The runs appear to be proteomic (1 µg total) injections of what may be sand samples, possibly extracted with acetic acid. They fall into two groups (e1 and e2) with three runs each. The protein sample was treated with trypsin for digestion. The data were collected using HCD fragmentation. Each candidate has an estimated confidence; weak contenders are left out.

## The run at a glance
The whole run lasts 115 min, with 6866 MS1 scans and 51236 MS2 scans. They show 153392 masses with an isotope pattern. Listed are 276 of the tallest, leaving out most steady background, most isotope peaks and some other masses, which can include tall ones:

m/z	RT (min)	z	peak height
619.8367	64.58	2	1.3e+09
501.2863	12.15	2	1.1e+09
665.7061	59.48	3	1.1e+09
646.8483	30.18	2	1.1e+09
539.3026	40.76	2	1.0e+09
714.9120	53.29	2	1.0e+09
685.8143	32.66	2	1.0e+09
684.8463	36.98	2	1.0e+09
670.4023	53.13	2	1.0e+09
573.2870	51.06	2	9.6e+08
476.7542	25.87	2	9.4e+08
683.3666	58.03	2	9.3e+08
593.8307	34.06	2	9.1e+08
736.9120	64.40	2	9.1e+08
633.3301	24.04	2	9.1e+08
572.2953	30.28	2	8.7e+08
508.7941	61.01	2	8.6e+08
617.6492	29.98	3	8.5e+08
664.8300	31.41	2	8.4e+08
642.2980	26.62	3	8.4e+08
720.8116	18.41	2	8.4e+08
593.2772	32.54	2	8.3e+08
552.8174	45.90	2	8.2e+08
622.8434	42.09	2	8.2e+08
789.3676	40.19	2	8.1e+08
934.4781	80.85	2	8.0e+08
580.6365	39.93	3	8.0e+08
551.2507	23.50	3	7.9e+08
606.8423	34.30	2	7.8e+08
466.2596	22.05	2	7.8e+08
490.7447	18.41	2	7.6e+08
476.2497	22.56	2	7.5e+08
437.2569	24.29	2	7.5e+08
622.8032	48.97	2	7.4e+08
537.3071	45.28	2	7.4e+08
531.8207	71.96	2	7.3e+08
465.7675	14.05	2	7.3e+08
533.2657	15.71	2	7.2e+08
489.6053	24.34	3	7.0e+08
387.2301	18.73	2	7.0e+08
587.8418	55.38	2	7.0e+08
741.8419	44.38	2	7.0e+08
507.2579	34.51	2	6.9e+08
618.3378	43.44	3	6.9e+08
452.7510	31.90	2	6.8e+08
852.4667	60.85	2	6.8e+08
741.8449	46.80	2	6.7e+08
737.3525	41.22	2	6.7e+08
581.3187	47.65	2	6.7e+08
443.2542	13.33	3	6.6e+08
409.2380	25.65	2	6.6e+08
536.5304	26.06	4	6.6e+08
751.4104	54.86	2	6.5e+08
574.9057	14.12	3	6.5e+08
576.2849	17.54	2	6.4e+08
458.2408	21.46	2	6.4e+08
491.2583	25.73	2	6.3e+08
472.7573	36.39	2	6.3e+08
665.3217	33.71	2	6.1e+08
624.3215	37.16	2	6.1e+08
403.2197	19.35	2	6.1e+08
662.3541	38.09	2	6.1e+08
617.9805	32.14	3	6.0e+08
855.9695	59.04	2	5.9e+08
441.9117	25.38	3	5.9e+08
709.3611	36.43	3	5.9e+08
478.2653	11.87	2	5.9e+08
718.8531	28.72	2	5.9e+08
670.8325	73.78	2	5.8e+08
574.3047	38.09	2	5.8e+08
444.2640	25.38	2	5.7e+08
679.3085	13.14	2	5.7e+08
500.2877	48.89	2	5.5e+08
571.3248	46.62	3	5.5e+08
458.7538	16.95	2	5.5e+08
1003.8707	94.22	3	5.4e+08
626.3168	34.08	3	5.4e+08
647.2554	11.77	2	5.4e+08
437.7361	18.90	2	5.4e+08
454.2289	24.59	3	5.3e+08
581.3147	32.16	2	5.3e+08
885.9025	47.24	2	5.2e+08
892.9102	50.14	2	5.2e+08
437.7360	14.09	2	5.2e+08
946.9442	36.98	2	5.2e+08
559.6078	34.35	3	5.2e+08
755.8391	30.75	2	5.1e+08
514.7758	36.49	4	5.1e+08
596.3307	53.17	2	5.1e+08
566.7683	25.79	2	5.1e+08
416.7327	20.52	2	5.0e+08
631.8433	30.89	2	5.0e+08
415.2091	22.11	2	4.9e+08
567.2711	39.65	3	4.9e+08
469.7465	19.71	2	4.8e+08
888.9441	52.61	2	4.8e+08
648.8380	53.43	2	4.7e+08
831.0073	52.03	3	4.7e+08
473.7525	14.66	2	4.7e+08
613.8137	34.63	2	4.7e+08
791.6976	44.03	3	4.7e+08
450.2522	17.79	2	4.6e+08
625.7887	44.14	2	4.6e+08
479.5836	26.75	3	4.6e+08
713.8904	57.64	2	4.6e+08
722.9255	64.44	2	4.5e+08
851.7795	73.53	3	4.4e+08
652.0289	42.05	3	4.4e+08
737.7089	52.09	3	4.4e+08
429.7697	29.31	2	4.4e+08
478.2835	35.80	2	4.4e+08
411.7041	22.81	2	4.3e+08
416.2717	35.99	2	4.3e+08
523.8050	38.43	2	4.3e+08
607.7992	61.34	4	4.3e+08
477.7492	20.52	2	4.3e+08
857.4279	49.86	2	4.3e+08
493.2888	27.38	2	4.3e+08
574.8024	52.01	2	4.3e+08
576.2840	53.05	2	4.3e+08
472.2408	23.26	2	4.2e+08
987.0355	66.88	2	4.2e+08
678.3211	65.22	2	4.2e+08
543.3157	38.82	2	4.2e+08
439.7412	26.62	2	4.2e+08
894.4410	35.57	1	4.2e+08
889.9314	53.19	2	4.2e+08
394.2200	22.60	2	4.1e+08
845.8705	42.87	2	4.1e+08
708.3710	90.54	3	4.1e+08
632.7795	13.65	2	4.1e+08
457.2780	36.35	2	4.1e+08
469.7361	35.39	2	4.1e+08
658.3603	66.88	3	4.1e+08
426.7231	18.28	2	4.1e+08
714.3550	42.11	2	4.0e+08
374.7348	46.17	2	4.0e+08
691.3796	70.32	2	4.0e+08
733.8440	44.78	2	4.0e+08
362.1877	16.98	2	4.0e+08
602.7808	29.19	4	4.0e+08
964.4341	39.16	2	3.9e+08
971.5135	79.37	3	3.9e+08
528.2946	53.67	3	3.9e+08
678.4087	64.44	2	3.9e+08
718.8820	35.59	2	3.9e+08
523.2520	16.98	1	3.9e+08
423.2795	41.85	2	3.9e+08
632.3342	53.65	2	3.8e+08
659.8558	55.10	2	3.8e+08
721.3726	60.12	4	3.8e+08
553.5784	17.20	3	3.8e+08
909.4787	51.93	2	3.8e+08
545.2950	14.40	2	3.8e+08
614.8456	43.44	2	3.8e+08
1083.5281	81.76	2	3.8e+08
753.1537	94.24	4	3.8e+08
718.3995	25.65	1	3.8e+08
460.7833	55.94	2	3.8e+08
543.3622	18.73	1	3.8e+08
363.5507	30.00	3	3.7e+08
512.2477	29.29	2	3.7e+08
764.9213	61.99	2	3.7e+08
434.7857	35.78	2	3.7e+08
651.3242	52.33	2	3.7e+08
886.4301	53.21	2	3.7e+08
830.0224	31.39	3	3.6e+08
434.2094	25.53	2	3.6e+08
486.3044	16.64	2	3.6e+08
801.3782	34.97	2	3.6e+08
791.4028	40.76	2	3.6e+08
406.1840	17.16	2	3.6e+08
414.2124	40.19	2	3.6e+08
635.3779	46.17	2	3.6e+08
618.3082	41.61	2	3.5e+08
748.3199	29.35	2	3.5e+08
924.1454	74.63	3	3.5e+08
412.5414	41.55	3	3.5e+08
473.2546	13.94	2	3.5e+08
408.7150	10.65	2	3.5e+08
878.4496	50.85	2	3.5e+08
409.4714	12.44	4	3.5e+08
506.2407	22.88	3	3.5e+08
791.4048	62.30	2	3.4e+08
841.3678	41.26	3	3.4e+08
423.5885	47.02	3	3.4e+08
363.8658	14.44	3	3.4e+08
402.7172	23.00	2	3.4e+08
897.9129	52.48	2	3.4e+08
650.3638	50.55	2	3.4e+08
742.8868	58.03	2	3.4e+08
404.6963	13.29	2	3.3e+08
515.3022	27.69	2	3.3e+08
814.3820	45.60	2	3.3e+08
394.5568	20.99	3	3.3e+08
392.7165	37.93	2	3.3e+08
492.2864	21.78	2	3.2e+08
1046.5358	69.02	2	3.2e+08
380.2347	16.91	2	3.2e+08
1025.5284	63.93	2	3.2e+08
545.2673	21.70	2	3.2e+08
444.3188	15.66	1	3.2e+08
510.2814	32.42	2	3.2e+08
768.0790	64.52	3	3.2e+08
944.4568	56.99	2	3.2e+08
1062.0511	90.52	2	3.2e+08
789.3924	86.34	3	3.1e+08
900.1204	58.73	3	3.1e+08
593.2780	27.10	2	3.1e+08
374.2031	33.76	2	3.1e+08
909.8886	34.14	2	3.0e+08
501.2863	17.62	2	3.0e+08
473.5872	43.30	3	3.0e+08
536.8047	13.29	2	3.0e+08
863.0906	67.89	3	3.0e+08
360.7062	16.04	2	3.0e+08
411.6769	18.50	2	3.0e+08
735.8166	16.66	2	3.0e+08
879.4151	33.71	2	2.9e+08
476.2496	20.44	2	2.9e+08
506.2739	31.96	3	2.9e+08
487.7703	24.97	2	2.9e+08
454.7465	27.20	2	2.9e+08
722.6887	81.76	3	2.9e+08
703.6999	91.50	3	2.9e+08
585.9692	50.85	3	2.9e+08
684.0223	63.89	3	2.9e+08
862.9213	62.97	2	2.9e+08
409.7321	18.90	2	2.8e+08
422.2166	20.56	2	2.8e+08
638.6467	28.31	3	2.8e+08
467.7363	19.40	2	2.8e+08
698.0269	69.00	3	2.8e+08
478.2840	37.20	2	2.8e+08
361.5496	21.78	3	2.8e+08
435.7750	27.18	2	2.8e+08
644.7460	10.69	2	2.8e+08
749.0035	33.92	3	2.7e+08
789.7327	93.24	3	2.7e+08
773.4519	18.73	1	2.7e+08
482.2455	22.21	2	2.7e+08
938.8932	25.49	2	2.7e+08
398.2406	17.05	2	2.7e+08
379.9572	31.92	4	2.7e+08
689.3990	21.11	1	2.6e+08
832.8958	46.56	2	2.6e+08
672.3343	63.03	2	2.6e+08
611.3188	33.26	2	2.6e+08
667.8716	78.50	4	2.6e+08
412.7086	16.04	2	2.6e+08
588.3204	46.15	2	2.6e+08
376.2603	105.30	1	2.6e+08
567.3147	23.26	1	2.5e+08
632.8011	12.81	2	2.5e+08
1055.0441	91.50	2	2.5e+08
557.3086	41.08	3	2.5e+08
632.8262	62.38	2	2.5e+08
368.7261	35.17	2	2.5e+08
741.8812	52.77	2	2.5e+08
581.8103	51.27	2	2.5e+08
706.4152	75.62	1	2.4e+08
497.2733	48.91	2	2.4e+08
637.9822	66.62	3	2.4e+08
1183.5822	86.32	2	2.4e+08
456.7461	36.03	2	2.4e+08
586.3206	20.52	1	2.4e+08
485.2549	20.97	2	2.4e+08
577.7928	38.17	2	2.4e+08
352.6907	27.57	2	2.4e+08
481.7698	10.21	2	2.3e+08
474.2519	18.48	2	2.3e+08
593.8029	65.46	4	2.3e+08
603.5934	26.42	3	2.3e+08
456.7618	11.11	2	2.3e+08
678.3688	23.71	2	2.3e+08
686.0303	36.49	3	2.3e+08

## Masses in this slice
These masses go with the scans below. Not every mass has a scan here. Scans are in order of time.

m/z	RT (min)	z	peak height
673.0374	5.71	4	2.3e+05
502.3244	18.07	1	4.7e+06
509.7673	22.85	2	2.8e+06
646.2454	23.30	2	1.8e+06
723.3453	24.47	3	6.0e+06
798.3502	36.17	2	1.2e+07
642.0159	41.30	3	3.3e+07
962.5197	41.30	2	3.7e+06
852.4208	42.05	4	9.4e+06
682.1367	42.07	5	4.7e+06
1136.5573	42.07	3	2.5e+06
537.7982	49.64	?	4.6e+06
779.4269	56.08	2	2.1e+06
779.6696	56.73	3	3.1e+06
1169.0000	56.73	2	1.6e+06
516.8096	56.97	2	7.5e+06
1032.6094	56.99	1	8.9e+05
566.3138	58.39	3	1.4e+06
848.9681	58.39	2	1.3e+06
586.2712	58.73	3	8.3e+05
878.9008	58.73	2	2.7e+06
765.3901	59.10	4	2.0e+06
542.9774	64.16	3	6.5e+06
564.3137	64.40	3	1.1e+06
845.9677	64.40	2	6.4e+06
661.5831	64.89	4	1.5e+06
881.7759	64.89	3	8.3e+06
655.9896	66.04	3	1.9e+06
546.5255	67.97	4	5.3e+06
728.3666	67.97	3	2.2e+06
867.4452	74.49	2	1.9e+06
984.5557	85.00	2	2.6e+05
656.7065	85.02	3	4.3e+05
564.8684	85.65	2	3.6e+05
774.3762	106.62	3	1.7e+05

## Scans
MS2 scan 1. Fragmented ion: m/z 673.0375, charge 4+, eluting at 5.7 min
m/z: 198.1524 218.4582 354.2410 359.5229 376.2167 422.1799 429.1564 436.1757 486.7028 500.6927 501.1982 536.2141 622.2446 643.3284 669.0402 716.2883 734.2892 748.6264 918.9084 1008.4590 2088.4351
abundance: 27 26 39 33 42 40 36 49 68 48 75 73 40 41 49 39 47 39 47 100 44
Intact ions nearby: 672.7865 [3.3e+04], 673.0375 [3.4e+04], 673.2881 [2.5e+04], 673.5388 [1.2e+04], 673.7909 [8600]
Candidate: HSQHEDHEASGAEQHSGQDSGTTQK with an M+1 precursor
Match probability: 85%
Could also be: HSQHEDHEASGAEQ(+0.98)HSGQDSGTTQK, probability 5%
The extra dalton could be deamidation or an isotope peak.
Peak assignments (best match): y3 at 376.2167 | y10 at 1008.4590 | b6 at 734.2892 | b7++ at 436.1757 | b8++ at 500.6927 | b9++ at 536.2141 | b8++ isotope at 501.1982

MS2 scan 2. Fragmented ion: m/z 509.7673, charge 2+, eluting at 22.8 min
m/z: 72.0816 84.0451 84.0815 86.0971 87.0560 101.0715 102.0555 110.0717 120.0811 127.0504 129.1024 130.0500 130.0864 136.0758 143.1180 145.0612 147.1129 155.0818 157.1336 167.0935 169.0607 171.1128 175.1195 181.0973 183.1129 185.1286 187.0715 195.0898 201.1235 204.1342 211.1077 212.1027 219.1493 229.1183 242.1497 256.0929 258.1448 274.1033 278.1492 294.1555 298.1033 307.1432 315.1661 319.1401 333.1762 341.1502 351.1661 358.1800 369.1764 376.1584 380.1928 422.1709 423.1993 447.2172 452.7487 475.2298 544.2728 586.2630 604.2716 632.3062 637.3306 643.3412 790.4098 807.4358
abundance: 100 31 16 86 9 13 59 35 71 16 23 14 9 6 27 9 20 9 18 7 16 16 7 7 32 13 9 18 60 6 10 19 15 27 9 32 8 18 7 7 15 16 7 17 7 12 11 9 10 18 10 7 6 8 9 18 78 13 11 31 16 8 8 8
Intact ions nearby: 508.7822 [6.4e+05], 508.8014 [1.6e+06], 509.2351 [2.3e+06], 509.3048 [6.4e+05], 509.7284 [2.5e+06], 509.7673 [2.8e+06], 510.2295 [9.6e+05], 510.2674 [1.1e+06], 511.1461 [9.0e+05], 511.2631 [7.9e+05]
Candidate: EVFVPNEGK
Match probability: 99%
Peak assignments: y1 at 147.1129 | y2 at 204.1342 | y3 at 333.1762 | y4 at 447.2172 | y5 at 544.2728 | y6 at 643.3412 | y7 at 790.4098 | b2 at 229.1183 | y1-H2O at 129.1024 | y1-NH3 at 130.0864 | y3-H2O at 315.1661 | b2-H2O at 211.1077 | b3-H2O at 358.1800 | a1 at 102.0555 | a2 at 201.1235 | imm. V at 72.0816 | imm. E-H2O at 84.0451 | imm. K-NH3 at 84.0815 | imm. N at 87.0560 | imm. F at 120.0811

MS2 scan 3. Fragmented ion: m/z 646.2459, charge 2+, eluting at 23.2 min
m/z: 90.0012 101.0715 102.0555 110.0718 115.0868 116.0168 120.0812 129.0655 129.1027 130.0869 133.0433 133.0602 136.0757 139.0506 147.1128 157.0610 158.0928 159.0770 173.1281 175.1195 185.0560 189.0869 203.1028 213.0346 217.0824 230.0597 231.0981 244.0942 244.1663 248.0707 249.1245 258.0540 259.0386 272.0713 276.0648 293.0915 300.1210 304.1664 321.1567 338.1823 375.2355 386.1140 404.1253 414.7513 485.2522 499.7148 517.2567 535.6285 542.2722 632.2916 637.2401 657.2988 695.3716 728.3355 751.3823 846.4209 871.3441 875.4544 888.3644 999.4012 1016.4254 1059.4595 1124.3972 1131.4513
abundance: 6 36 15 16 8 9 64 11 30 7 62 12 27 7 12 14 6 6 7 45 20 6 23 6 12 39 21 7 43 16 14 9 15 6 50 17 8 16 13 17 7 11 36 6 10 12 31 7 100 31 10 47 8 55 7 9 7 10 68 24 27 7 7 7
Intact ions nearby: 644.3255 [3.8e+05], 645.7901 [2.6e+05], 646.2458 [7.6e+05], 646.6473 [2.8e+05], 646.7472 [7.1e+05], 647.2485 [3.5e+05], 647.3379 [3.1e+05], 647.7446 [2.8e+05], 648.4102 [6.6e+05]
Candidate: C(+57.02)DQC(+57.02)ADGFYR
Match probability: 99%
Peak assignments: y1 at 175.1195 | y2 at 338.1823 | y3 at 485.2522 | y4 at 542.2722 | y5 at 657.2988 | y6 at 728.3355 | y7 at 888.3644 | y8 at 1016.4254 | y9 at 1131.4513 | b2 at 276.0648 | b3 at 404.1253 | y1-NH3 at 158.0928 | y2-NH3 at 321.1567 | y7-NH3 at 871.3441 | y8-NH3 at 999.4012 | y8-H2O++ at 499.7148 | b2-H2O at 258.0540 | b3-H2O at 386.1140 | a1 at 133.0433 | a2 at 248.0707 | precursor-H2O++ at 637.2401 | int DQ at 244.0942 | imm. Q at 101.0715 | imm. F at 120.0812 | imm. Y at 136.0757

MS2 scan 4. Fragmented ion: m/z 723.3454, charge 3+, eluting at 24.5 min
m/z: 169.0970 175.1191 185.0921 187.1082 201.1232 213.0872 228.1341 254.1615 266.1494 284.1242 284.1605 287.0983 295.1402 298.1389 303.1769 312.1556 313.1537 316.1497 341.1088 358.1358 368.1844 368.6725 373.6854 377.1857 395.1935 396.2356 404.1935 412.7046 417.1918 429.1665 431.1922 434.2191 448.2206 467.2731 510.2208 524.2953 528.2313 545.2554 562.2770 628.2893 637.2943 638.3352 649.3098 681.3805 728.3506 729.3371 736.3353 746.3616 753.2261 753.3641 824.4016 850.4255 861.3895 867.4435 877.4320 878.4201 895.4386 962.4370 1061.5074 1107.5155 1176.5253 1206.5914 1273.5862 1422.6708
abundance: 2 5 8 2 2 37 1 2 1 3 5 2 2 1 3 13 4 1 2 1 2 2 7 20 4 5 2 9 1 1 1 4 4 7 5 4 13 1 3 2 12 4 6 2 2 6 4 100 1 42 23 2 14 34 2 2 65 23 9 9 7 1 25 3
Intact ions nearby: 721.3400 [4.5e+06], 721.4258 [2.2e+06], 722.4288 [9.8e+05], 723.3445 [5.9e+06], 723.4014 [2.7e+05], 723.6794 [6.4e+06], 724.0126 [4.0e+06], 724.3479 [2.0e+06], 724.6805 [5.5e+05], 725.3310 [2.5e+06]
Candidate: RPAAAGNDAAPDVTDPSQMQR
Match probability: 99%
Peak assignments: y1 at 175.1191 | y2 at 303.1769 | y3 at 434.2191 | y4 at 562.2770 | y5 at 649.3098 | y6 at 746.3616 | y6++ at 373.6854 | y7 at 861.3895 | y8 at 962.4370 | y9 at 1061.5074 | y10 at 1176.5253 | y11 at 1273.5862 | y11++ at 637.2943 | b2 at 254.1615 | b4 at 396.2356 | b5 at 467.2731 | b6 at 524.2953 | b7 at 638.3352 | b8 at 753.3641 | b8++ at 377.1857 | b9 at 824.4016 | b9++ at 412.7046 | b10 at 895.4386 | b10++ at 448.2206 | b12 at 1107.5155 | b13 at 1206.5914 | b15 at 1422.6708 | y3-NH3 at 417.1918 | y4-NH3 at 545.2554 | y5-H2O++ at 316.1497 | y6-H2O at 728.3506 | y6-NH3 at 729.3371 | y11-H2O++ at 628.2893 | b8-NH3 at 736.3353 | b8-H2O++ at 368.1844 | b8-NH3++ at 368.6725 | b9-NH3++ at 404.1935 | b10-H2O at 877.4320 | b10-NH3 at 878.4201 | a10 at 867.4435 | int PA at 169.0970 | int PS at 185.0921 | int VT at 201.1232 | int PD at 213.0872 | int APD at 284.1242 | int GND at 287.0983 | int PSQ-H2O at 295.1402 | int PDV at 312.1556 | int PSQ at 313.1537 | int AGND at 358.1358 | int PDVTD at 528.2313

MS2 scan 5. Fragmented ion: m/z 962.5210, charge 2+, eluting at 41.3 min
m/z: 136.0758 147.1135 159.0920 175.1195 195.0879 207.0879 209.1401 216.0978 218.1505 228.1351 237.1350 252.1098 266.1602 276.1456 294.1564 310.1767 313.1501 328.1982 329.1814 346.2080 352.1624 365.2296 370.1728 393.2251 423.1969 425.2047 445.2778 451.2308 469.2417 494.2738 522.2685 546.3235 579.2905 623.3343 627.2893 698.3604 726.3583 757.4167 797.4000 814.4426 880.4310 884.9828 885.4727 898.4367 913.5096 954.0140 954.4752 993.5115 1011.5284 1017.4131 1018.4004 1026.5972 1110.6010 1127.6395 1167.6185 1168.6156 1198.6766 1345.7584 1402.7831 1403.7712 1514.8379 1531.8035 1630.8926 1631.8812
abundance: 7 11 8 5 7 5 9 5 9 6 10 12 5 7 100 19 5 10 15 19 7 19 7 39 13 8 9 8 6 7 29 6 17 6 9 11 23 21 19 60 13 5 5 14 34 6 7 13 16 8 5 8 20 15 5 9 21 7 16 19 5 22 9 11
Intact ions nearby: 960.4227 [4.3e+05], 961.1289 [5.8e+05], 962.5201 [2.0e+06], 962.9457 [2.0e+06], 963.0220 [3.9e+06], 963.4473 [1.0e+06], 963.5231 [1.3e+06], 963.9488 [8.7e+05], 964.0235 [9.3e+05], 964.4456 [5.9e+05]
Candidate: VGHVEGFATIVGPNTVQAK
Match probability: 99%
Peak assignments: y1 at 147.1135 | y2 at 218.1505 | y3 at 346.2080 | y4 at 445.2778 | y5 at 546.3235 | y7 at 757.4167 | y8 at 814.4426 | y9 at 913.5096 | y10 at 1026.5972 | y11 at 1127.6395 | y12 at 1198.6766 | y13 at 1345.7584 | y14 at 1402.7831 | y15 at 1531.8035 | y16 at 1630.8926 | b3 at 294.1564 | b4 at 393.2251 | b5 at 522.2685 | b6 at 579.2905 | b7 at 726.3583 | b8 at 797.4000 | b9 at 898.4367 | b10 at 1011.5284 | b11 at 1110.6010 | b12 at 1167.6185 | y3-H2O at 328.1982 | y3-NH3 at 329.1814 | b3-H2O at 276.1456 | b9-H2O at 880.4310 | b10-H2O at 993.5115 | a3 at 266.1602 | a4 at 365.2296 | a5 at 494.2738 | a7 at 698.3604 | precursor-NH3++ at 954.0140 | int GH at 195.0879 | int HV-CO at 209.1401 | int NT at 216.0978 | int VQ at 228.1351 | int HV at 237.1350 | int PNT at 313.1501 | int GPNT at 370.1728 | int GHVE at 423.1969

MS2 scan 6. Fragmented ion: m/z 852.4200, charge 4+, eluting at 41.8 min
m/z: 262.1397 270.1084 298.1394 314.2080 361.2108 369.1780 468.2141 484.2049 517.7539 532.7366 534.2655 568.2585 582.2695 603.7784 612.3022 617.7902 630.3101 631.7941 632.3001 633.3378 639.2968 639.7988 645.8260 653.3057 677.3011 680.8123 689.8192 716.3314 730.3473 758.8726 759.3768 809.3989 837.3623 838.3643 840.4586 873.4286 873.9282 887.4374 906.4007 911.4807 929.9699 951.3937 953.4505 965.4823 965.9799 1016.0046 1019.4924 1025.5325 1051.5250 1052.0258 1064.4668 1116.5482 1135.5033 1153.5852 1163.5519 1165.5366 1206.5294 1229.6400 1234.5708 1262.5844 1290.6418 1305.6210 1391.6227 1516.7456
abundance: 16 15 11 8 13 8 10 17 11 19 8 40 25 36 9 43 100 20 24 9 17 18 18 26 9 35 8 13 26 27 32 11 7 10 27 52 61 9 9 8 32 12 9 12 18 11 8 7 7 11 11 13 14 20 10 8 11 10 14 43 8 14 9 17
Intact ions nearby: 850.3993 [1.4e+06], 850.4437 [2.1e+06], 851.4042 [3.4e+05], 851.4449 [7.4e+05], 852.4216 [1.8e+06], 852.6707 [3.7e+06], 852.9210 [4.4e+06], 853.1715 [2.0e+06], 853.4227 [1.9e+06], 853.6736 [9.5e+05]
Candidate: VPEAVHQGTDEAAATAIGATPEHGANAPLPGDVDK
Match probability: 99%
Peak assignments: y2 at 262.1397 | y3 at 361.2108 | y6 at 630.3101 | y8 at 840.4586 | y9 at 911.4807 | y10 at 1025.5325 | y12 at 1153.5852 | y13 at 1290.6418 | y13++ at 645.8260 | y15 at 1516.7456 | y15++ at 758.8726 | y16++ at 809.3989 | y18++ at 873.4286 | y19++ at 929.9699 | y20++ at 965.4823 | y21++ at 1016.0046 | y22++ at 1051.5250 | b6 at 633.3378 | b10++ at 517.7539 | b11 at 1163.5519 | b11++ at 582.2695 | b12 at 1234.5708 | b12++ at 617.7902 | b13 at 1305.6210 | b13++ at 653.3057 | y6-H2O at 612.3022 | b15-H2O++ at 730.3473 | int PGD at 270.1084 | int PEA at 298.1394 | int PGDV at 369.1780 | int PGDVD at 484.2049 | int PEAVH at 534.2655 | y15++ isotope at 759.3768 | y18++ isotope at 873.9282 | y20++ isotope at 965.9799 | y22++ isotope at 1052.0258

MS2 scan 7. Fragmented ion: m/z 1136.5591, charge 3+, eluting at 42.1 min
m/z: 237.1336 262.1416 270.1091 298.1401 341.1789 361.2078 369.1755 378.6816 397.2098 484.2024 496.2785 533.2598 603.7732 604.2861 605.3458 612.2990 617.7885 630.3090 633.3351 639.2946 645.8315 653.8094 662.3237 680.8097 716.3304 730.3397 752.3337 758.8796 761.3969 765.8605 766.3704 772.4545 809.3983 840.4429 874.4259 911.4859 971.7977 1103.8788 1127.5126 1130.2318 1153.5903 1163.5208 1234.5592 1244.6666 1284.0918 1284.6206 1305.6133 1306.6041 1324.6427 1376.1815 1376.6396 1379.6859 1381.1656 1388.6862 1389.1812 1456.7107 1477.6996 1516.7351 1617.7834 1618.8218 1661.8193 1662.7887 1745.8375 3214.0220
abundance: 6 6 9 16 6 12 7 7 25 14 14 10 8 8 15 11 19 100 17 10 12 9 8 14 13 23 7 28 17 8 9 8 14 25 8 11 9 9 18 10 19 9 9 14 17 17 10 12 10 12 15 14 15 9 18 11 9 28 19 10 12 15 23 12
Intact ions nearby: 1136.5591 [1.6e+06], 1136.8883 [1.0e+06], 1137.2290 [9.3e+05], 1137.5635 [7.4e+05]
Candidate: VPEAVHQGTDEAAATAIGATPEHGANAPLPGDVDK with an M+1 precursor
Match probability: 99%
Peak assignments: y2 at 262.1416 | y3 at 361.2078 | y5 at 533.2598 | y6 at 630.3090 | y8 at 840.4429 | y9 at 911.4859 | y12 at 1153.5903 | y13++ at 645.8315 | y15 at 1516.7351 | y15++ at 758.8796 | y16 at 1617.7834 | y16++ at 809.3983 | y18 at 1745.8375 | b4 at 397.2098 | b5 at 496.2785 | b6 at 633.3351 | b7 at 761.3969 | b11 at 1163.5208 | b12 at 1234.5592 | b12++ at 617.7885 | b13 at 1305.6133 | b14 at 1376.6396 | b15 at 1477.6996 | b17 at 1661.8193 | b27++ at 1284.0918 | b29++ at 1389.1812 | y6-H2O at 612.2990 | b15-H2O++ at 730.3397 | b16-H2O++ at 765.8605 | a6 at 605.3458 | precursor-H2O+++ at 1130.2318 | int VH at 237.1336 | int PGD at 270.1091 | int PEA at 298.1401 | int PGDV at 369.1755 | int PGDVD at 484.2024 | int PEAVHQ at 662.3237

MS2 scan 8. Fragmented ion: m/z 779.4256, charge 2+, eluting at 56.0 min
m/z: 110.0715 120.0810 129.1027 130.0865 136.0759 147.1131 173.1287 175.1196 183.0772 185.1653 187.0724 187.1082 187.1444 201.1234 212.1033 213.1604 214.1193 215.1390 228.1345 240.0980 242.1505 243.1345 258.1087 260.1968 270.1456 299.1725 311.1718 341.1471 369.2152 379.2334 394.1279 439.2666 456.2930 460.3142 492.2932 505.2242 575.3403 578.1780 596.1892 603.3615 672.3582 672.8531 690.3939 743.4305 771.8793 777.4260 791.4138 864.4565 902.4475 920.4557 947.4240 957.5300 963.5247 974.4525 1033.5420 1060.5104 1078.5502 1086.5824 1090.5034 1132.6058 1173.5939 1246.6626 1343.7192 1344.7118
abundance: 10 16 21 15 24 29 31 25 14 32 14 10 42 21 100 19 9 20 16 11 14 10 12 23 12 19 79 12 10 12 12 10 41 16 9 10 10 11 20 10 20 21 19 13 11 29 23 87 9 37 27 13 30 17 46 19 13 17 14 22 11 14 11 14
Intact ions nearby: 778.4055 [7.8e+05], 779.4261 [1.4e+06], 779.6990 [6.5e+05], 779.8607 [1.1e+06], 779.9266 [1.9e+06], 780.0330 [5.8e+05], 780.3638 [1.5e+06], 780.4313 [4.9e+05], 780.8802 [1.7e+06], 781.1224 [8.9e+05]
Candidate: TLPNVIETDDSLLK
Match probability: 99%
Peak assignments: y1 at 147.1131 | y2 at 260.1968 | y4 at 460.3142 | y5 at 575.3403 | y7 at 791.4138 | y8 at 920.4557 | y9 at 1033.5420 | y10 at 1132.6058 | y11 at 1246.6626 | y12 at 1343.7192 | y12++ at 672.3582 | b2 at 215.1390 | y1-H2O at 129.1027 | y1-NH3 at 130.0865 | y8-H2O at 902.4475 | a2 at 187.1444 | int PNV at 311.1718 | y12 isotope at 1344.7118

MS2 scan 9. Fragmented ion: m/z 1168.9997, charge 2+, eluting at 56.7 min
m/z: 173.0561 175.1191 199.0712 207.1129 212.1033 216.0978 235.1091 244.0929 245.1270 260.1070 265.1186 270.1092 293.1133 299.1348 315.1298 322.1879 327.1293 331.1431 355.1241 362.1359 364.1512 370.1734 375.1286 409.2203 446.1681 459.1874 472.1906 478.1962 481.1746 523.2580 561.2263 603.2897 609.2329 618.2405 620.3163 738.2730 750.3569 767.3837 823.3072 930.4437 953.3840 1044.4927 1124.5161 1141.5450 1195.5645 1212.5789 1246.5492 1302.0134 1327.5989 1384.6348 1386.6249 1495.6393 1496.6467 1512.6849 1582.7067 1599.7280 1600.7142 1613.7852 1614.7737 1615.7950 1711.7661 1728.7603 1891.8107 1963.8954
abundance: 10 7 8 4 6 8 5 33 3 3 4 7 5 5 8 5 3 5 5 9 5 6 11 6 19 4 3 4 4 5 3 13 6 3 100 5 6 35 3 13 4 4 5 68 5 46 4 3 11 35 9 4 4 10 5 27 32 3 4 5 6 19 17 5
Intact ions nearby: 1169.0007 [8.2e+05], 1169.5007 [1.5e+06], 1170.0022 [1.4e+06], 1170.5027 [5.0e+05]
Candidate: DGAMAYESQGDAPNYFPNSFR
Match probability: 99%
Peak assignments: y1 at 175.1191 | y2 at 322.1879 | y3 at 409.2203 | y4 at 523.2580 | y5 at 620.3163 | y6 at 767.3837 | y7 at 930.4437 | y8 at 1044.4927 | y9 at 1141.5450 | y10 at 1212.5789 | y11 at 1327.5989 | y12 at 1384.6348 | y13 at 1512.6849 | y14 at 1599.7280 | y15 at 1728.7603 | y16 at 1891.8107 | b2 at 173.0561 | b3 at 244.0929 | b4 at 375.1286 | b5 at 446.1681 | b6 at 609.2329 | b7 at 738.2730 | y5-NH3 at 603.2897 | y6-NH3 at 750.3569 | y9-NH3 at 1124.5161 | y10-NH3 at 1195.5645 | y14-NH3 at 1582.7067 | a3 at 216.0978 | int AY-CO at 207.1129 | int PN at 212.1033 | int AY at 235.1091 | int FP at 245.1270 | int GAM at 260.1070 | int YE-CO at 265.1186 | int YE at 293.1133 | int PNS at 299.1348 | int GAMA at 331.1431 | int AYE at 364.1512

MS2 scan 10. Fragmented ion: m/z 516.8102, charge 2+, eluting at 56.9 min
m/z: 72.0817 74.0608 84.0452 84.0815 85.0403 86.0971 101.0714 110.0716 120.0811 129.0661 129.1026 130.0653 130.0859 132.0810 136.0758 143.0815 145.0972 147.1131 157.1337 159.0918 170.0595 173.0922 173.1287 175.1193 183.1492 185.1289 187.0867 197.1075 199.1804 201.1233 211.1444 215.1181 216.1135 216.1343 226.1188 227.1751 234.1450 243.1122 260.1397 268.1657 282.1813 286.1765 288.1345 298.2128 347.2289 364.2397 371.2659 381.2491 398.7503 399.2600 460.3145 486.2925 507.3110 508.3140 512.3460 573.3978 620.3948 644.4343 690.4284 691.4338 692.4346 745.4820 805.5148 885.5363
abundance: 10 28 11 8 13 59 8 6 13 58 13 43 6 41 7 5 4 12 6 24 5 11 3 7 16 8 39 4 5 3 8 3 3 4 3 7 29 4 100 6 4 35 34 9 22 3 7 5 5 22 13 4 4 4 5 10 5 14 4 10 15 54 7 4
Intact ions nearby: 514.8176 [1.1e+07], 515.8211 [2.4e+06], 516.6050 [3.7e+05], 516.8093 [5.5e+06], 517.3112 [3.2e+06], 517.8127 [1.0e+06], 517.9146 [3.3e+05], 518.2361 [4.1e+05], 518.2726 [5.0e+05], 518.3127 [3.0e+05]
Candidate: TWTALLLSK
Match probability: 99%
Peak assignments: y1 at 147.1131 | y2 at 234.1450 | y3 at 347.2289 | y4 at 460.3145 | y5 at 573.3978 | y6 at 644.4343 | y7 at 745.4820 | b2 at 288.1345 | y1-H2O at 129.1026 | y1-NH3 at 130.0859 | y2-H2O at 216.1343 | y7-H2O++ at 364.2397 | a1 at 74.0608 | a2 at 260.1397 | int TA-CO at 145.0972 | int AL-CO at 157.1337 | int TA at 173.0922 | int LS-CO at 173.1287 | int AL at 185.1289 | int LL-CO at 199.1804 | int LS at 201.1233 | int LL at 227.1751 | int TAL-H2O at 268.1657 | int TAL at 286.1765 | int ALL at 298.2128 | int TALL at 399.2600 | imm. K-NH3 at 84.0815 | imm. L/I at 86.0971 | imm. W at 159.0918

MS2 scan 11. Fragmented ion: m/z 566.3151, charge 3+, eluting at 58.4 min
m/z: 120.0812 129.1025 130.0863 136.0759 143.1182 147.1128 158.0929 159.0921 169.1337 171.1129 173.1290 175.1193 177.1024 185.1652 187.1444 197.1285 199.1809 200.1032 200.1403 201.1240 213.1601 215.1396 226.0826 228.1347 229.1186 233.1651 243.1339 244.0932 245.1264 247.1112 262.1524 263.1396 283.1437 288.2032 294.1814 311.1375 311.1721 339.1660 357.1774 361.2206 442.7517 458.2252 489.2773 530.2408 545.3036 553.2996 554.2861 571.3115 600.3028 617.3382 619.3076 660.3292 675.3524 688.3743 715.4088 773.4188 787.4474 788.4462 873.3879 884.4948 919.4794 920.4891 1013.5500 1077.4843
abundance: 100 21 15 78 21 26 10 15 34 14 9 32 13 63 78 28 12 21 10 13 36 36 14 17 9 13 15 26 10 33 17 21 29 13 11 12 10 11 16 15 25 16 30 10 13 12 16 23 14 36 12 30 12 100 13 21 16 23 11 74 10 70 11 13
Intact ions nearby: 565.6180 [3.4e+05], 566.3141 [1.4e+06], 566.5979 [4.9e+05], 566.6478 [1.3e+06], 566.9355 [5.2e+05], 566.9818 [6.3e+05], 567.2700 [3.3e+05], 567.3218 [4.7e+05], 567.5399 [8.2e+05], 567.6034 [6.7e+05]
Candidate: TIENILEPVAQQVSR
Match probability: 99%
Peak assignments: y1 at 175.1193 | y2 at 262.1524 | y3 at 361.2206 | y4 at 489.2773 | y5 at 617.3382 | y6 at 688.3743 | y7 at 787.4474 | y8 at 884.4948 | y8++ at 442.7517 | y9 at 1013.5500 | b2 at 215.1396 | b4 at 458.2252 | b5 at 571.3115 | y1-NH3 at 158.0929 | y2-NH3 at 245.1264 | b2-H2O at 197.1285 | b5-H2O at 553.2996 | b5-NH3 at 554.2861 | a2 at 187.1444 | int IEN-H2O at 339.1660 | int IEN at 357.1774

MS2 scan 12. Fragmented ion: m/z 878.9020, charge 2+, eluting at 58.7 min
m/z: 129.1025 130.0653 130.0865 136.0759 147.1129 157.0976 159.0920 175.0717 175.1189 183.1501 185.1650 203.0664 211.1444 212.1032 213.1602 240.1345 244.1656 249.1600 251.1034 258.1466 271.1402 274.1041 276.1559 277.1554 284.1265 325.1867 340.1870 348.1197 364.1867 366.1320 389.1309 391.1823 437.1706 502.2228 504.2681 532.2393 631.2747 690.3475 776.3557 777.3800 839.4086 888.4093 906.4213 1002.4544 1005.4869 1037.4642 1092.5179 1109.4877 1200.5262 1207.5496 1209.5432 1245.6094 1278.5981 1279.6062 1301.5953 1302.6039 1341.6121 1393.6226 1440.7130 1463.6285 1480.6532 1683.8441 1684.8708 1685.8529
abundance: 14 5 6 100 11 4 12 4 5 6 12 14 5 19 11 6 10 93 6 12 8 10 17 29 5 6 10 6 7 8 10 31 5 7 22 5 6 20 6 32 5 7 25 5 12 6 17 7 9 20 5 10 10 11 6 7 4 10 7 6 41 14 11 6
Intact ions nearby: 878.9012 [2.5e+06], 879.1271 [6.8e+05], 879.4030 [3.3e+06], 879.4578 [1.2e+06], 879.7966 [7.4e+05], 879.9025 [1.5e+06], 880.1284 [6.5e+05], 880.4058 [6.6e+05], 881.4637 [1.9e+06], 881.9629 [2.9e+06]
Candidate: LYSDADSVESWIDEK
Match probability: 99%
Peak assignments: y1 at 147.1129 | y2 at 276.1559 | y3 at 391.1823 | y4 at 504.2681 | y5 at 690.3475 | y6 at 777.3800 | y7 at 906.4213 | y8 at 1005.4869 | y9 at 1092.5179 | y10 at 1207.5496 | y11 at 1278.5981 | y12 at 1393.6226 | y13 at 1480.6532 | b2 at 277.1554 | b3 at 364.1867 | y1-H2O at 129.1025 | y1-NH3 at 130.0865 | y2-H2O at 258.1466 | y7-H2O at 888.4093 | b5-H2O at 532.2393 | b13-H2O at 1463.6285 | a2 at 249.1600 | int SD-CO at 175.0717 | int SD at 203.0664 | int YS at 251.1034 | int SDA at 274.1041 | int YSD-H2O at 348.1197 | int YSD at 366.1320 | int SDAD at 389.1309 | int YSDA at 437.1706 | imm. Y at 136.0759 | imm. W at 159.0920 | y11 isotope at 1279.6062

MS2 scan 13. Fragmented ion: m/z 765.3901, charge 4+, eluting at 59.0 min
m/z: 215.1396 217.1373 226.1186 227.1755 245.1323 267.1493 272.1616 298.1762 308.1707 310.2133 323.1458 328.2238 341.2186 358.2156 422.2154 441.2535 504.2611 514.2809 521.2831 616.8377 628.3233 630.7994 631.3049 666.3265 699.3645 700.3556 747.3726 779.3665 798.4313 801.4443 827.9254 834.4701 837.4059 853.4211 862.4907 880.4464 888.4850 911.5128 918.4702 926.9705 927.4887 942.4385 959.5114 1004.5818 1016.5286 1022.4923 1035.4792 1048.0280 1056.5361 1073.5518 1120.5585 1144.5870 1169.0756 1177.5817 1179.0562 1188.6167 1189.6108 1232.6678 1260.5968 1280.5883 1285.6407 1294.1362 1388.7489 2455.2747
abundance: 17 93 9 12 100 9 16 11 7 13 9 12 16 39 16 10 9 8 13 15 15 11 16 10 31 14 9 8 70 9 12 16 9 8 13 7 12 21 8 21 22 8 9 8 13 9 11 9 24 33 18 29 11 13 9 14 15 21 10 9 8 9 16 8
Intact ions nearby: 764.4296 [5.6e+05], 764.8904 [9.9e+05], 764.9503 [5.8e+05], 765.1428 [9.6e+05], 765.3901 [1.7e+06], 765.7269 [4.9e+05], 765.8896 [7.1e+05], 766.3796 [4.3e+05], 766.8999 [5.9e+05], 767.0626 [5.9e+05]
Candidate: IMLLTMNGAGTTPTHETVNYIVANHVMK with an M+2 precursor
Match probability: 55%
Could also be: IMLLTMN(+0.98)GAGTTPTHETVNYIVANHVMK with an M+1 precursor, probability 40%
The extra dalton could be deamidation or an isotope peak.
Peak assignments (best match): y4 at 514.2809 | y5 at 628.3233 | y6 at 699.3645 | y7 at 798.4313 | y8 at 911.5128 | y10 at 1188.6167 | y12 at 1388.7489 | y14++ at 827.9254 | y16++ at 926.9705 | y19++ at 1056.5361 | y21++ at 1120.5585 | y21+++ at 747.3726 | y22++ at 1177.5817 | b2 at 245.1323 | b3 at 358.2156 | y16-NH3++ at 918.4702 | y19-NH3++ at 1048.0280 | y22-NH3++ at 1169.0756 | b9-H2O at 927.4887 | a2 at 217.1373 | int LT at 215.1396 | int LL at 227.1755 | int LLT-H2O at 310.2133 | int ANH at 323.1458 | int LLT at 328.2238 | int VANH at 422.2154 | y10 isotope at 1189.6108

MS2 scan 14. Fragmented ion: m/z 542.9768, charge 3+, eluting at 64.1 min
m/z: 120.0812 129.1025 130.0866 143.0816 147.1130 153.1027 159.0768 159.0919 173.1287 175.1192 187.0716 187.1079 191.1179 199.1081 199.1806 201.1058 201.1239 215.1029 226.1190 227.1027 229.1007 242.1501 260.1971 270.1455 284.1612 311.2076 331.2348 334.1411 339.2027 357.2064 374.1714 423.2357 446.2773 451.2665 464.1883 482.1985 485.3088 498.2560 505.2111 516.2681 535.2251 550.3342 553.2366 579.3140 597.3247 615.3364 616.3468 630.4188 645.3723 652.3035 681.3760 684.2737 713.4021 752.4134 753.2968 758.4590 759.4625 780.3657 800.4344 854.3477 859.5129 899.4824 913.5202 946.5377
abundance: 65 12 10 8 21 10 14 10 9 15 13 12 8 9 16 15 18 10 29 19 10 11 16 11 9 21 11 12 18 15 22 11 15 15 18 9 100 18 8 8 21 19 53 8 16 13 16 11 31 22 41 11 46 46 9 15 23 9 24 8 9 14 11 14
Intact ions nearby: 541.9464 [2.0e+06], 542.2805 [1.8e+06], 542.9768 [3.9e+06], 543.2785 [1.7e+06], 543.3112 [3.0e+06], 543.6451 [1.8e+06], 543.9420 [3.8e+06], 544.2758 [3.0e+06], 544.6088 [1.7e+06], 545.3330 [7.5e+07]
Candidate: VDLSTVVLSPMPGAIK
Match probability: 99%
Peak assignments: y1 at 147.1130 | y2 at 260.1971 | y3 at 331.2348 | y5 at 485.3088 | y6 at 616.3468 | y7 at 713.4021 | y7++ at 357.2064 | y8 at 800.4344 | y9 at 913.5202 | b2 at 215.1029 | b5 at 516.2681 | b6 at 615.3364 | y1-H2O at 129.1025 | y1-NH3 at 130.0866 | b5-H2O at 498.2560 | b6-H2O at 597.3247 | a2 at 187.1079 | int PGA at 226.1190 | int GAI at 242.1501 | int PGAI at 339.2027

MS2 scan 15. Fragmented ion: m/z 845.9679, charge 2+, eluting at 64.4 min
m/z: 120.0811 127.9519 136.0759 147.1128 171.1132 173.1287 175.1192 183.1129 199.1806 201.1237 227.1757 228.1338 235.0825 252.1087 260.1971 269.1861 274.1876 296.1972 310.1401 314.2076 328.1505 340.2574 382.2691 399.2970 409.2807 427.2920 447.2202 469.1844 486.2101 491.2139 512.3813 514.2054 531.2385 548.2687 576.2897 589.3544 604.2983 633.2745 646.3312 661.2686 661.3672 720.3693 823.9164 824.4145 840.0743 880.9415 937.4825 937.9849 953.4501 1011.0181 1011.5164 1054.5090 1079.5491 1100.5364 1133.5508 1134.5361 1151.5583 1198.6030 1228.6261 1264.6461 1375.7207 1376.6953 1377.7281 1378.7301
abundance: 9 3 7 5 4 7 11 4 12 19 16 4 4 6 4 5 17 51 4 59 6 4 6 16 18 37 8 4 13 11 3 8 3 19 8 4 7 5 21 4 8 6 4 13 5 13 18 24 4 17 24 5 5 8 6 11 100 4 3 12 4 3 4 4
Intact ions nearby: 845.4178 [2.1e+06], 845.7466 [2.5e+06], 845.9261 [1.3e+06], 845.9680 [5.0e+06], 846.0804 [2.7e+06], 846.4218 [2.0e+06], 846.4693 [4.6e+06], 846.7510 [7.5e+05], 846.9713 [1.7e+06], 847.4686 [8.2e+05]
Candidate: ISILIPTEYITNGEK
Match probability: 99%
Peak assignments: y1 at 147.1128 | y4 at 447.2202 | y5 at 548.2687 | y7 at 824.4145 | y8 at 953.4501 | y9 at 1054.5090 | y10 at 1151.5583 | y11 at 1264.6461 | y12 at 1377.7281 | b2 at 201.1237 | b3 at 314.2076 | b4 at 427.2920 | y5-NH3 at 531.2385 | y10-H2O at 1133.5508 | y10-NH3 at 1134.5361 | b2-H2O at 183.1129 | b3-H2O at 296.1972 | b4-H2O at 409.2807 | a2 at 173.1287 | a4 at 399.2970 | int IL-CO at 199.1806 | int IL at 227.1757 | int PTE-H2O at 310.1401 | int PTE at 328.1505 | int ILI at 340.2574 | int PTEY at 491.2139 | int PTEYI at 604.2983 | imm. Y at 136.0759 | y12 isotope at 1378.7301

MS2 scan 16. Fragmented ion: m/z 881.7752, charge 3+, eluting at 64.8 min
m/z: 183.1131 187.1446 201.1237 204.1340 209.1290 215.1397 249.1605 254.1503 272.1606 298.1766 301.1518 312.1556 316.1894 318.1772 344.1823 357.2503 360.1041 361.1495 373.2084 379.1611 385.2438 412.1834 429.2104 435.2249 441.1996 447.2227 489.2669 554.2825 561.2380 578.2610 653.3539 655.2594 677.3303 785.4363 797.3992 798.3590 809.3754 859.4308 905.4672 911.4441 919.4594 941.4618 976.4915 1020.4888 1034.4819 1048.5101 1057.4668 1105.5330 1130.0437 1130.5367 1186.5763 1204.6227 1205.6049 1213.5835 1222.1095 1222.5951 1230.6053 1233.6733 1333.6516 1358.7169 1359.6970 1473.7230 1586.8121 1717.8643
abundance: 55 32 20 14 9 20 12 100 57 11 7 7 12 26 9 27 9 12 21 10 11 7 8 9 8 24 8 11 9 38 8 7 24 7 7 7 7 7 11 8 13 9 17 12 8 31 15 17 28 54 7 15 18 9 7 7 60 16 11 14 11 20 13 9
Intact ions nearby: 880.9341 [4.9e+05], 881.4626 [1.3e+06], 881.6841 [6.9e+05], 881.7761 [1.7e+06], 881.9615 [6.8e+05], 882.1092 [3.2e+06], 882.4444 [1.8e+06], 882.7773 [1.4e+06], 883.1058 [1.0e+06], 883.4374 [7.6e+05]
Candidate: LSAIYGGTYMLDKPVDEIVMENGK
Match probability: 99%
Peak assignments: y2 at 204.1340 | y3 at 318.1772 | y4 at 447.2227 | y5 at 578.2610 | y6 at 677.3303 | y8 at 919.4594 | y9 at 1034.4819 | y11 at 1230.6053 | y12 at 1358.7169 | y13 at 1473.7230 | y14 at 1586.8121 | y15 at 1717.8643 | y15++ at 859.4308 | y19++ at 1048.5101 | y20++ at 1130.0437 | y21++ at 1186.5763 | y22++ at 1222.1095 | b2 at 201.1237 | b3 at 272.1606 | b4 at 385.2438 | y3-NH3 at 301.1518 | y4-H2O at 429.2104 | y5-NH3 at 561.2380 | y11-NH3 at 1213.5835 | b2-H2O at 183.1131 | b3-H2O at 254.1503 | a4 at 357.2503 | int PVD at 312.1556 | int YGGT at 379.1611 | int SAIY at 435.2249 | int PVDE at 441.1996 | int PVDEI at 554.2825 | int PVDEIV at 653.3539 | y20++ isotope at 1130.5367
Likely interfering peptide: SQMHQSVITGTFENGLMGIEIPEK [z=3] - y3 at 373.2084 | y7 at 785.4363 | b7 at 798.3590 | b8 at 911.4441

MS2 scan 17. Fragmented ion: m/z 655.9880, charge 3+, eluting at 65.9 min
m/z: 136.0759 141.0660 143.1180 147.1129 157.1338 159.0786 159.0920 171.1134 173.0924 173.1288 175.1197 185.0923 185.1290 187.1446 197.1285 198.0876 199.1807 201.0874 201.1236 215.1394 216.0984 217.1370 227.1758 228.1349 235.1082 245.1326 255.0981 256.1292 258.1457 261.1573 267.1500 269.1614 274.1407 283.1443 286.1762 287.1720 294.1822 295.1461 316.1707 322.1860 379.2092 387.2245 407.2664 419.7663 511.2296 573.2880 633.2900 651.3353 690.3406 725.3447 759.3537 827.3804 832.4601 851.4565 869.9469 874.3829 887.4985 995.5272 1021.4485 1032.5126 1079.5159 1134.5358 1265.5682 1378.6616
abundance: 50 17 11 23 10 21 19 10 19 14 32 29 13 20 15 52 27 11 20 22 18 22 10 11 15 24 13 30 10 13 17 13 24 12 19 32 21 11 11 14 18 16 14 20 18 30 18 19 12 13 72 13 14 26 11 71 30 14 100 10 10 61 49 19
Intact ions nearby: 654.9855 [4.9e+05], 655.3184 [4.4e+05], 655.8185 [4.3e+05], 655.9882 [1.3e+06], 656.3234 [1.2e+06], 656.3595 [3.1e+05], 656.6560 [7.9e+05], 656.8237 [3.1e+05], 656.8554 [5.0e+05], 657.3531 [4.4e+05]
Candidate: ASGVTTALMLFDGEGHGFR
Match probability: 99%
Peak assignments: y1 at 175.1197 | y2 at 322.1860 | y3 at 379.2092 | y5 at 573.2880 | y7 at 759.3537 | y8 at 874.3829 | y9 at 1021.4485 | y9++ at 511.2296 | y10 at 1134.5358 | y11 at 1265.5682 | y11++ at 633.2900 | y12 at 1378.6616 | y13++ at 725.3447 | b2 at 159.0786 | b3 at 216.0984 | b2-H2O at 141.0660 | b3-H2O at 198.0876 | int AL-CO at 157.1338 | int TA at 173.0924 | int VT-CO at 173.1288 | int AL at 185.1290 | int VT at 201.1236 | int LM-CO at 217.1370 | int LM at 245.1326 | int TTA-H2O at 256.1292 | int GVT at 258.1457 | int TTA at 274.1407 | int TAL at 286.1762 | int ALM at 316.1707 | int TTAL at 387.2245

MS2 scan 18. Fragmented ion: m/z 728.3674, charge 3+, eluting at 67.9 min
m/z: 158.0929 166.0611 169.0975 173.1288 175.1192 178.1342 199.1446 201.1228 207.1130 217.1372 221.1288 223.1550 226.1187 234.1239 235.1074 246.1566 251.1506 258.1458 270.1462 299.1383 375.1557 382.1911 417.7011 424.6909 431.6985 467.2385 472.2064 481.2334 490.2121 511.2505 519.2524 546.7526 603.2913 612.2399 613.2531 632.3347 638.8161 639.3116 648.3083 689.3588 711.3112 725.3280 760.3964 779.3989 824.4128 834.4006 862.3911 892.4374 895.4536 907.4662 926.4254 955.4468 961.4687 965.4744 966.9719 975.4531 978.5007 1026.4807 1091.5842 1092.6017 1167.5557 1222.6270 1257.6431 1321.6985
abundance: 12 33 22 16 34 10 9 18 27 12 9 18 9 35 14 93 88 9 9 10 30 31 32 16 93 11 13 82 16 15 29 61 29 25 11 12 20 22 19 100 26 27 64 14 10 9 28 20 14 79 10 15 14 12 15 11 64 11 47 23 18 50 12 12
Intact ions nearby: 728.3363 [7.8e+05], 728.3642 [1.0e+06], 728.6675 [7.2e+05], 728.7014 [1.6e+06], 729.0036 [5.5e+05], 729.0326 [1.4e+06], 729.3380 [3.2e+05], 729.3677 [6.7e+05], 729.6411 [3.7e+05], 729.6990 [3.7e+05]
Candidate: IHMIDDHVMLAFAGLSADAR
Match probability: 99%
Peak assignments: y1 at 175.1192 | y2 at 246.1566 | y5 at 519.2524 | y6 at 632.3347 | y7 at 689.3588 | y8 at 760.3964 | y9 at 907.4662 | y10 at 978.5007 | y11 at 1091.5842 | y12 at 1222.6270 | y13 at 1321.6985 | y18++ at 966.9719 | b2 at 251.1506 | b3 at 382.1911 | b6 at 725.3280 | b7 at 862.3911 | b7++ at 431.6985 | b8++ at 481.2334 | b9++ at 546.7526 | b10++ at 603.2913 | b11++ at 638.8161 | y1-NH3 at 158.0929 | y17-H2O++ at 892.4374 | a2 at 223.1550 | int LS-CO at 173.1288 | int LS at 201.1228 | int GLS at 258.1458

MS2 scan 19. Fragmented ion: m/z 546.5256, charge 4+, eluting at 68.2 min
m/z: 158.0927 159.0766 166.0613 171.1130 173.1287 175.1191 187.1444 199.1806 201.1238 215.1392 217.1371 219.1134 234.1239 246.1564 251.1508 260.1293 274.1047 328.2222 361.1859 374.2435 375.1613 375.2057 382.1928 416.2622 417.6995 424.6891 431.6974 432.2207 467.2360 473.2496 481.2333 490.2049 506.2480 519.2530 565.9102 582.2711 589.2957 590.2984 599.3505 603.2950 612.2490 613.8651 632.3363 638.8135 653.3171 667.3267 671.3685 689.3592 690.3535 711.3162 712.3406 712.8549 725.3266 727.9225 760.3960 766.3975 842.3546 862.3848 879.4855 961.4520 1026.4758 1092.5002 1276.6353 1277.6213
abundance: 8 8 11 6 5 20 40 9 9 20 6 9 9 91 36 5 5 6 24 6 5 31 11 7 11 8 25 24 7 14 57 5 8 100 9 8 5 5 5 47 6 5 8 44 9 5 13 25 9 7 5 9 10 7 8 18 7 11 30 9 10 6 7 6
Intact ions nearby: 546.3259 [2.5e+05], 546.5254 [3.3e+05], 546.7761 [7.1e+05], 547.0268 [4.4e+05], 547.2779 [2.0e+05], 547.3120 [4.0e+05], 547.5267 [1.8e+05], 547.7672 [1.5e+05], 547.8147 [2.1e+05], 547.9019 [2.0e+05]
The same neutral mass as scan 18, at another charge and at about the same time. Shared peaks include scan 18's b10++, b11++, y1, y2, y5, y6, y7 and y8.
Candidate: IHMIDDHVMLAFAGLSADAR
Match probability: 99%
Peak assignments: y1 at 175.1191 | y2 at 246.1564 | y3 at 361.1859 | y4 at 432.2207 | y5 at 519.2530 | y5++ at 260.1293 | y6 at 632.3363 | y7 at 689.3592 | y8 at 760.3960 | b2 at 251.1508 | b3 at 382.1928 | b6 at 725.3266 | b7 at 862.3848 | b7++ at 431.6974 | b8 at 961.4520 | b8++ at 481.2333 | b9 at 1092.5002 | b10++ at 603.2950 | b11++ at 638.8135 | b12++ at 712.3406 | y1-NH3 at 158.0927 | int SA at 159.0766 | int GL at 171.1130 | int LS-CO at 173.1287 | int LS at 201.1238 | int AF at 219.1134 | int SAD at 274.1047

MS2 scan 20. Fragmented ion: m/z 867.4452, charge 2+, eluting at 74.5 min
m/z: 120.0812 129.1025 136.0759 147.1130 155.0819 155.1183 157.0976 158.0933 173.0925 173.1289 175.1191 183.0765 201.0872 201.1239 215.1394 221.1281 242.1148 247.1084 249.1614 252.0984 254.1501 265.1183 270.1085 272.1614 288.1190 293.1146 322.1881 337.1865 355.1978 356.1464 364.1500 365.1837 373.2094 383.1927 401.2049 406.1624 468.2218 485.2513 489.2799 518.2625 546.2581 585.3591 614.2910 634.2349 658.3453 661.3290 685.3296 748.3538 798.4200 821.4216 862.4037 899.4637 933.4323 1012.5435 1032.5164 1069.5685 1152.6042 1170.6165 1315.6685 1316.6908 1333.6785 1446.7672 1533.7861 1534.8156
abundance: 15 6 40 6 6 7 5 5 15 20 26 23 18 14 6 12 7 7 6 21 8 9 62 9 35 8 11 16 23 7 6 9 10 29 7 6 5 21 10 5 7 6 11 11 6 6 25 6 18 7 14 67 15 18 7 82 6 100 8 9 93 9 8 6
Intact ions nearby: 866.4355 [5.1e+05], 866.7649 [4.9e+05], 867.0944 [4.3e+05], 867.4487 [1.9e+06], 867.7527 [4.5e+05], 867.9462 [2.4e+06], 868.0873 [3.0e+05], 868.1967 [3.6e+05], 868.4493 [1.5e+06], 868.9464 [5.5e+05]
Candidate: EASIYTGITLAEYFR
Match probability: 99%
Peak assignments: y1 at 175.1191 | y2 at 322.1881 | y3 at 485.2513 | y4 at 614.2910 | y5 at 685.3296 | y6 at 798.4200 | y7 at 899.4637 | y8 at 1012.5435 | y9 at 1069.5685 | y10 at 1170.6165 | y11 at 1333.6785 | y12 at 1446.7672 | y13 at 1533.7861 | b2 at 201.0872 | b3 at 288.1190 | b4 at 401.2049 | y1-NH3 at 158.0933 | y3-NH3 at 468.2218 | y10-H2O at 1152.6042 | y11-H2O at 1315.6685 | b2-H2O at 183.0765 | b3-H2O at 270.1085 | b4-H2O at 383.1927 | b5-H2O at 546.2581 | a2 at 173.0925 | a4 at 373.2094 | int SI-CO at 173.1289 | int SI at 201.1239 | int IT at 215.1394 | int YT-H2O at 247.1084 | int ASI-H2O at 254.1501 | int YT at 265.1183 | int ASI at 272.1614 | int EY at 293.1146 | int AEY at 364.1500 | imm. F at 120.0812 | imm. Y at 136.0759

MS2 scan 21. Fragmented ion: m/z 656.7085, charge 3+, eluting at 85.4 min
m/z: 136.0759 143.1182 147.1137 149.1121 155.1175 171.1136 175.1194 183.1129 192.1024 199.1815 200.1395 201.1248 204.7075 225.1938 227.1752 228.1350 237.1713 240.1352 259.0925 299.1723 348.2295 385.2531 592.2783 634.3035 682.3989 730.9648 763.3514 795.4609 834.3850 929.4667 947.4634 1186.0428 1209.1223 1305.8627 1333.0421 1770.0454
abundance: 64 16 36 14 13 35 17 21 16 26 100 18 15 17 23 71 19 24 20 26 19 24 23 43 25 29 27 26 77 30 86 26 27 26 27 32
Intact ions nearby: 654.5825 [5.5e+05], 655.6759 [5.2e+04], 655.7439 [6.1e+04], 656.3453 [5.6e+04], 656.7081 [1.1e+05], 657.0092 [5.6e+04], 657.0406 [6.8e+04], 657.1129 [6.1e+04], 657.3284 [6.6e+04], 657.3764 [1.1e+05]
Candidate: NIAVGGGLLLLLAETQEEK
Match probability: 99%
Peak assignments: y1 at 147.1137 | y5 at 634.3035 | y6 at 763.3514 | y7 at 834.3850 | y8 at 947.4634 | b2 at 228.1350 | b3 at 299.1723 | b8 at 682.3989 | b9 at 795.4609 | y8-H2O at 929.4667 | a2 at 200.1395 | int AV-CO at 143.1182 | int AV at 171.1136 | int LL-CO at 199.1815 | int LL at 227.1752 | int EE at 259.0925

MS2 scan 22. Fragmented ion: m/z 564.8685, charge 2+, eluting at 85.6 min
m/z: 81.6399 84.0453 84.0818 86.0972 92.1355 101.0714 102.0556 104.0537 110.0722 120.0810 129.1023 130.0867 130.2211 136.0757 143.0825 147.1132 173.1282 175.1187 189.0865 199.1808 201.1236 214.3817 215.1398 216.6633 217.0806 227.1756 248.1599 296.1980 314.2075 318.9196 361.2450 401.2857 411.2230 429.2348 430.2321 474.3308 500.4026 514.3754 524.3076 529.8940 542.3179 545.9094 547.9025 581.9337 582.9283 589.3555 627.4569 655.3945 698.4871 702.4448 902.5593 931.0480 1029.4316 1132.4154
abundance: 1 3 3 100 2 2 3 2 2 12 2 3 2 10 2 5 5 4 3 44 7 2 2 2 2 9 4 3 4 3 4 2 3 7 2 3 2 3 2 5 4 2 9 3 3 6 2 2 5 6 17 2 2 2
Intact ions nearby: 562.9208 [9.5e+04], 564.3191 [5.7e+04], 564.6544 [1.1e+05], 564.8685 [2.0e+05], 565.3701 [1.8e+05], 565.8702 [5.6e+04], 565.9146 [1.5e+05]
Candidate: LISLLDLLTK
Match probability: 99%
Peak assignments: y1 at 147.1132 | y2 at 248.1599 | y3 at 361.2450 | y4 at 474.3308 | y5 at 589.3555 | y6 at 702.4448 | y8 at 902.5593 | b2 at 227.1756 | b3 at 314.2075 | b6 at 655.3945 | y1-H2O at 129.1023 | y1-NH3 at 130.0867 | b3-H2O at 296.1980 | a2 at 199.1808 | int IS-CO at 173.1282 | int IS at 201.1236 | int LT at 215.1398 | int SLLD at 429.2348 | imm. K-NH3 at 84.0818 | imm. L/I at 86.0972

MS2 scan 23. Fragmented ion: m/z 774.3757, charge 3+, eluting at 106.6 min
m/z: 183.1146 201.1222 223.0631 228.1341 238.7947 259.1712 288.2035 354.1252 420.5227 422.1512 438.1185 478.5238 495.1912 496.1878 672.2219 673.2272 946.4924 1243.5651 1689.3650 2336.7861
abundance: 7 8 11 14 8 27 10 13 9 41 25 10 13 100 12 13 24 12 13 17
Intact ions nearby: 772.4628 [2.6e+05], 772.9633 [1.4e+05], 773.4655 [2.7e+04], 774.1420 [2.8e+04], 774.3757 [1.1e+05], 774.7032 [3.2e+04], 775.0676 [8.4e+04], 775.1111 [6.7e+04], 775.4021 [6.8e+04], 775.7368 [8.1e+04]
Candidate: unidentified

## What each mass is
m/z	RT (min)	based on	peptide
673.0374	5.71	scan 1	HSQHEDHEASGAEQHSGQDSGTTQK with an M+1 precursor
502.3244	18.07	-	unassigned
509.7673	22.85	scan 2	EVFVPNEGK
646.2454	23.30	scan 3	C(+57.02)DQC(+57.02)ADGFYR
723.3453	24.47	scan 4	RPAAAGNDAAPDVTDPSQMQR
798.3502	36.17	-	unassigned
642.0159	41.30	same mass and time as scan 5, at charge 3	VGHVEGFATIVGPNTVQAK
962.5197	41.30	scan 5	VGHVEGFATIVGPNTVQAK
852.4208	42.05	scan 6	VPEAVHQGTDEAAATAIGATPEHGANAPLPGDVDK
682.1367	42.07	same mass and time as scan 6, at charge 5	VPEAVHQGTDEAAATAIGATPEHGANAPLPGDVDK
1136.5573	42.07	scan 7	VPEAVHQGTDEAAATAIGATPEHGANAPLPGDVDK with an M+1 precursor
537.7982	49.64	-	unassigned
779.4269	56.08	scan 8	TLPNVIETDDSLLK
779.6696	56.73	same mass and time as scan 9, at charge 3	DGAMAYESQGDAPNYFPNSFR
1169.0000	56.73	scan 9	DGAMAYESQGDAPNYFPNSFR
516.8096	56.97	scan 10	TWTALLLSK
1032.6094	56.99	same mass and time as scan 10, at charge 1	TWTALLLSK
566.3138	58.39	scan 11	TIENILEPVAQQVSR
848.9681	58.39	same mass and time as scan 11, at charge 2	TIENILEPVAQQVSR
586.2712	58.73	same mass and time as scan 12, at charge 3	LYSDADSVESWIDEK
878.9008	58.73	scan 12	LYSDADSVESWIDEK
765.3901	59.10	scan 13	IMLLTMNGAGTTPTHETVNYIVANHVMK with an M+2 precursor (uncertain)
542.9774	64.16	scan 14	VDLSTVVLSPMPGAIK
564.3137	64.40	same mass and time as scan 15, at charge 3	ISILIPTEYITNGEK
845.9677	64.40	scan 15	ISILIPTEYITNGEK
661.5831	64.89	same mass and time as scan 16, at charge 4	LSAIYGGTYMLDKPVDEIVMENGK
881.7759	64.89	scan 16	LSAIYGGTYMLDKPVDEIVMENGK
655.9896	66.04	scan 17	ASGVTTALMLFDGEGHGFR
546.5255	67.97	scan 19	IHMIDDHVMLAFAGLSADAR
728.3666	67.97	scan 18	IHMIDDHVMLAFAGLSADAR
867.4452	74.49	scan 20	EASIYTGITLAEYFR
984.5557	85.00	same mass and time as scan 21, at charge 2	NIAVGGGLLLLLAETQEEK
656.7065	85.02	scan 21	NIAVGGGLLLLLAETQEEK
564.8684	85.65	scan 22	LISLLDLLTK
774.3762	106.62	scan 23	unassigned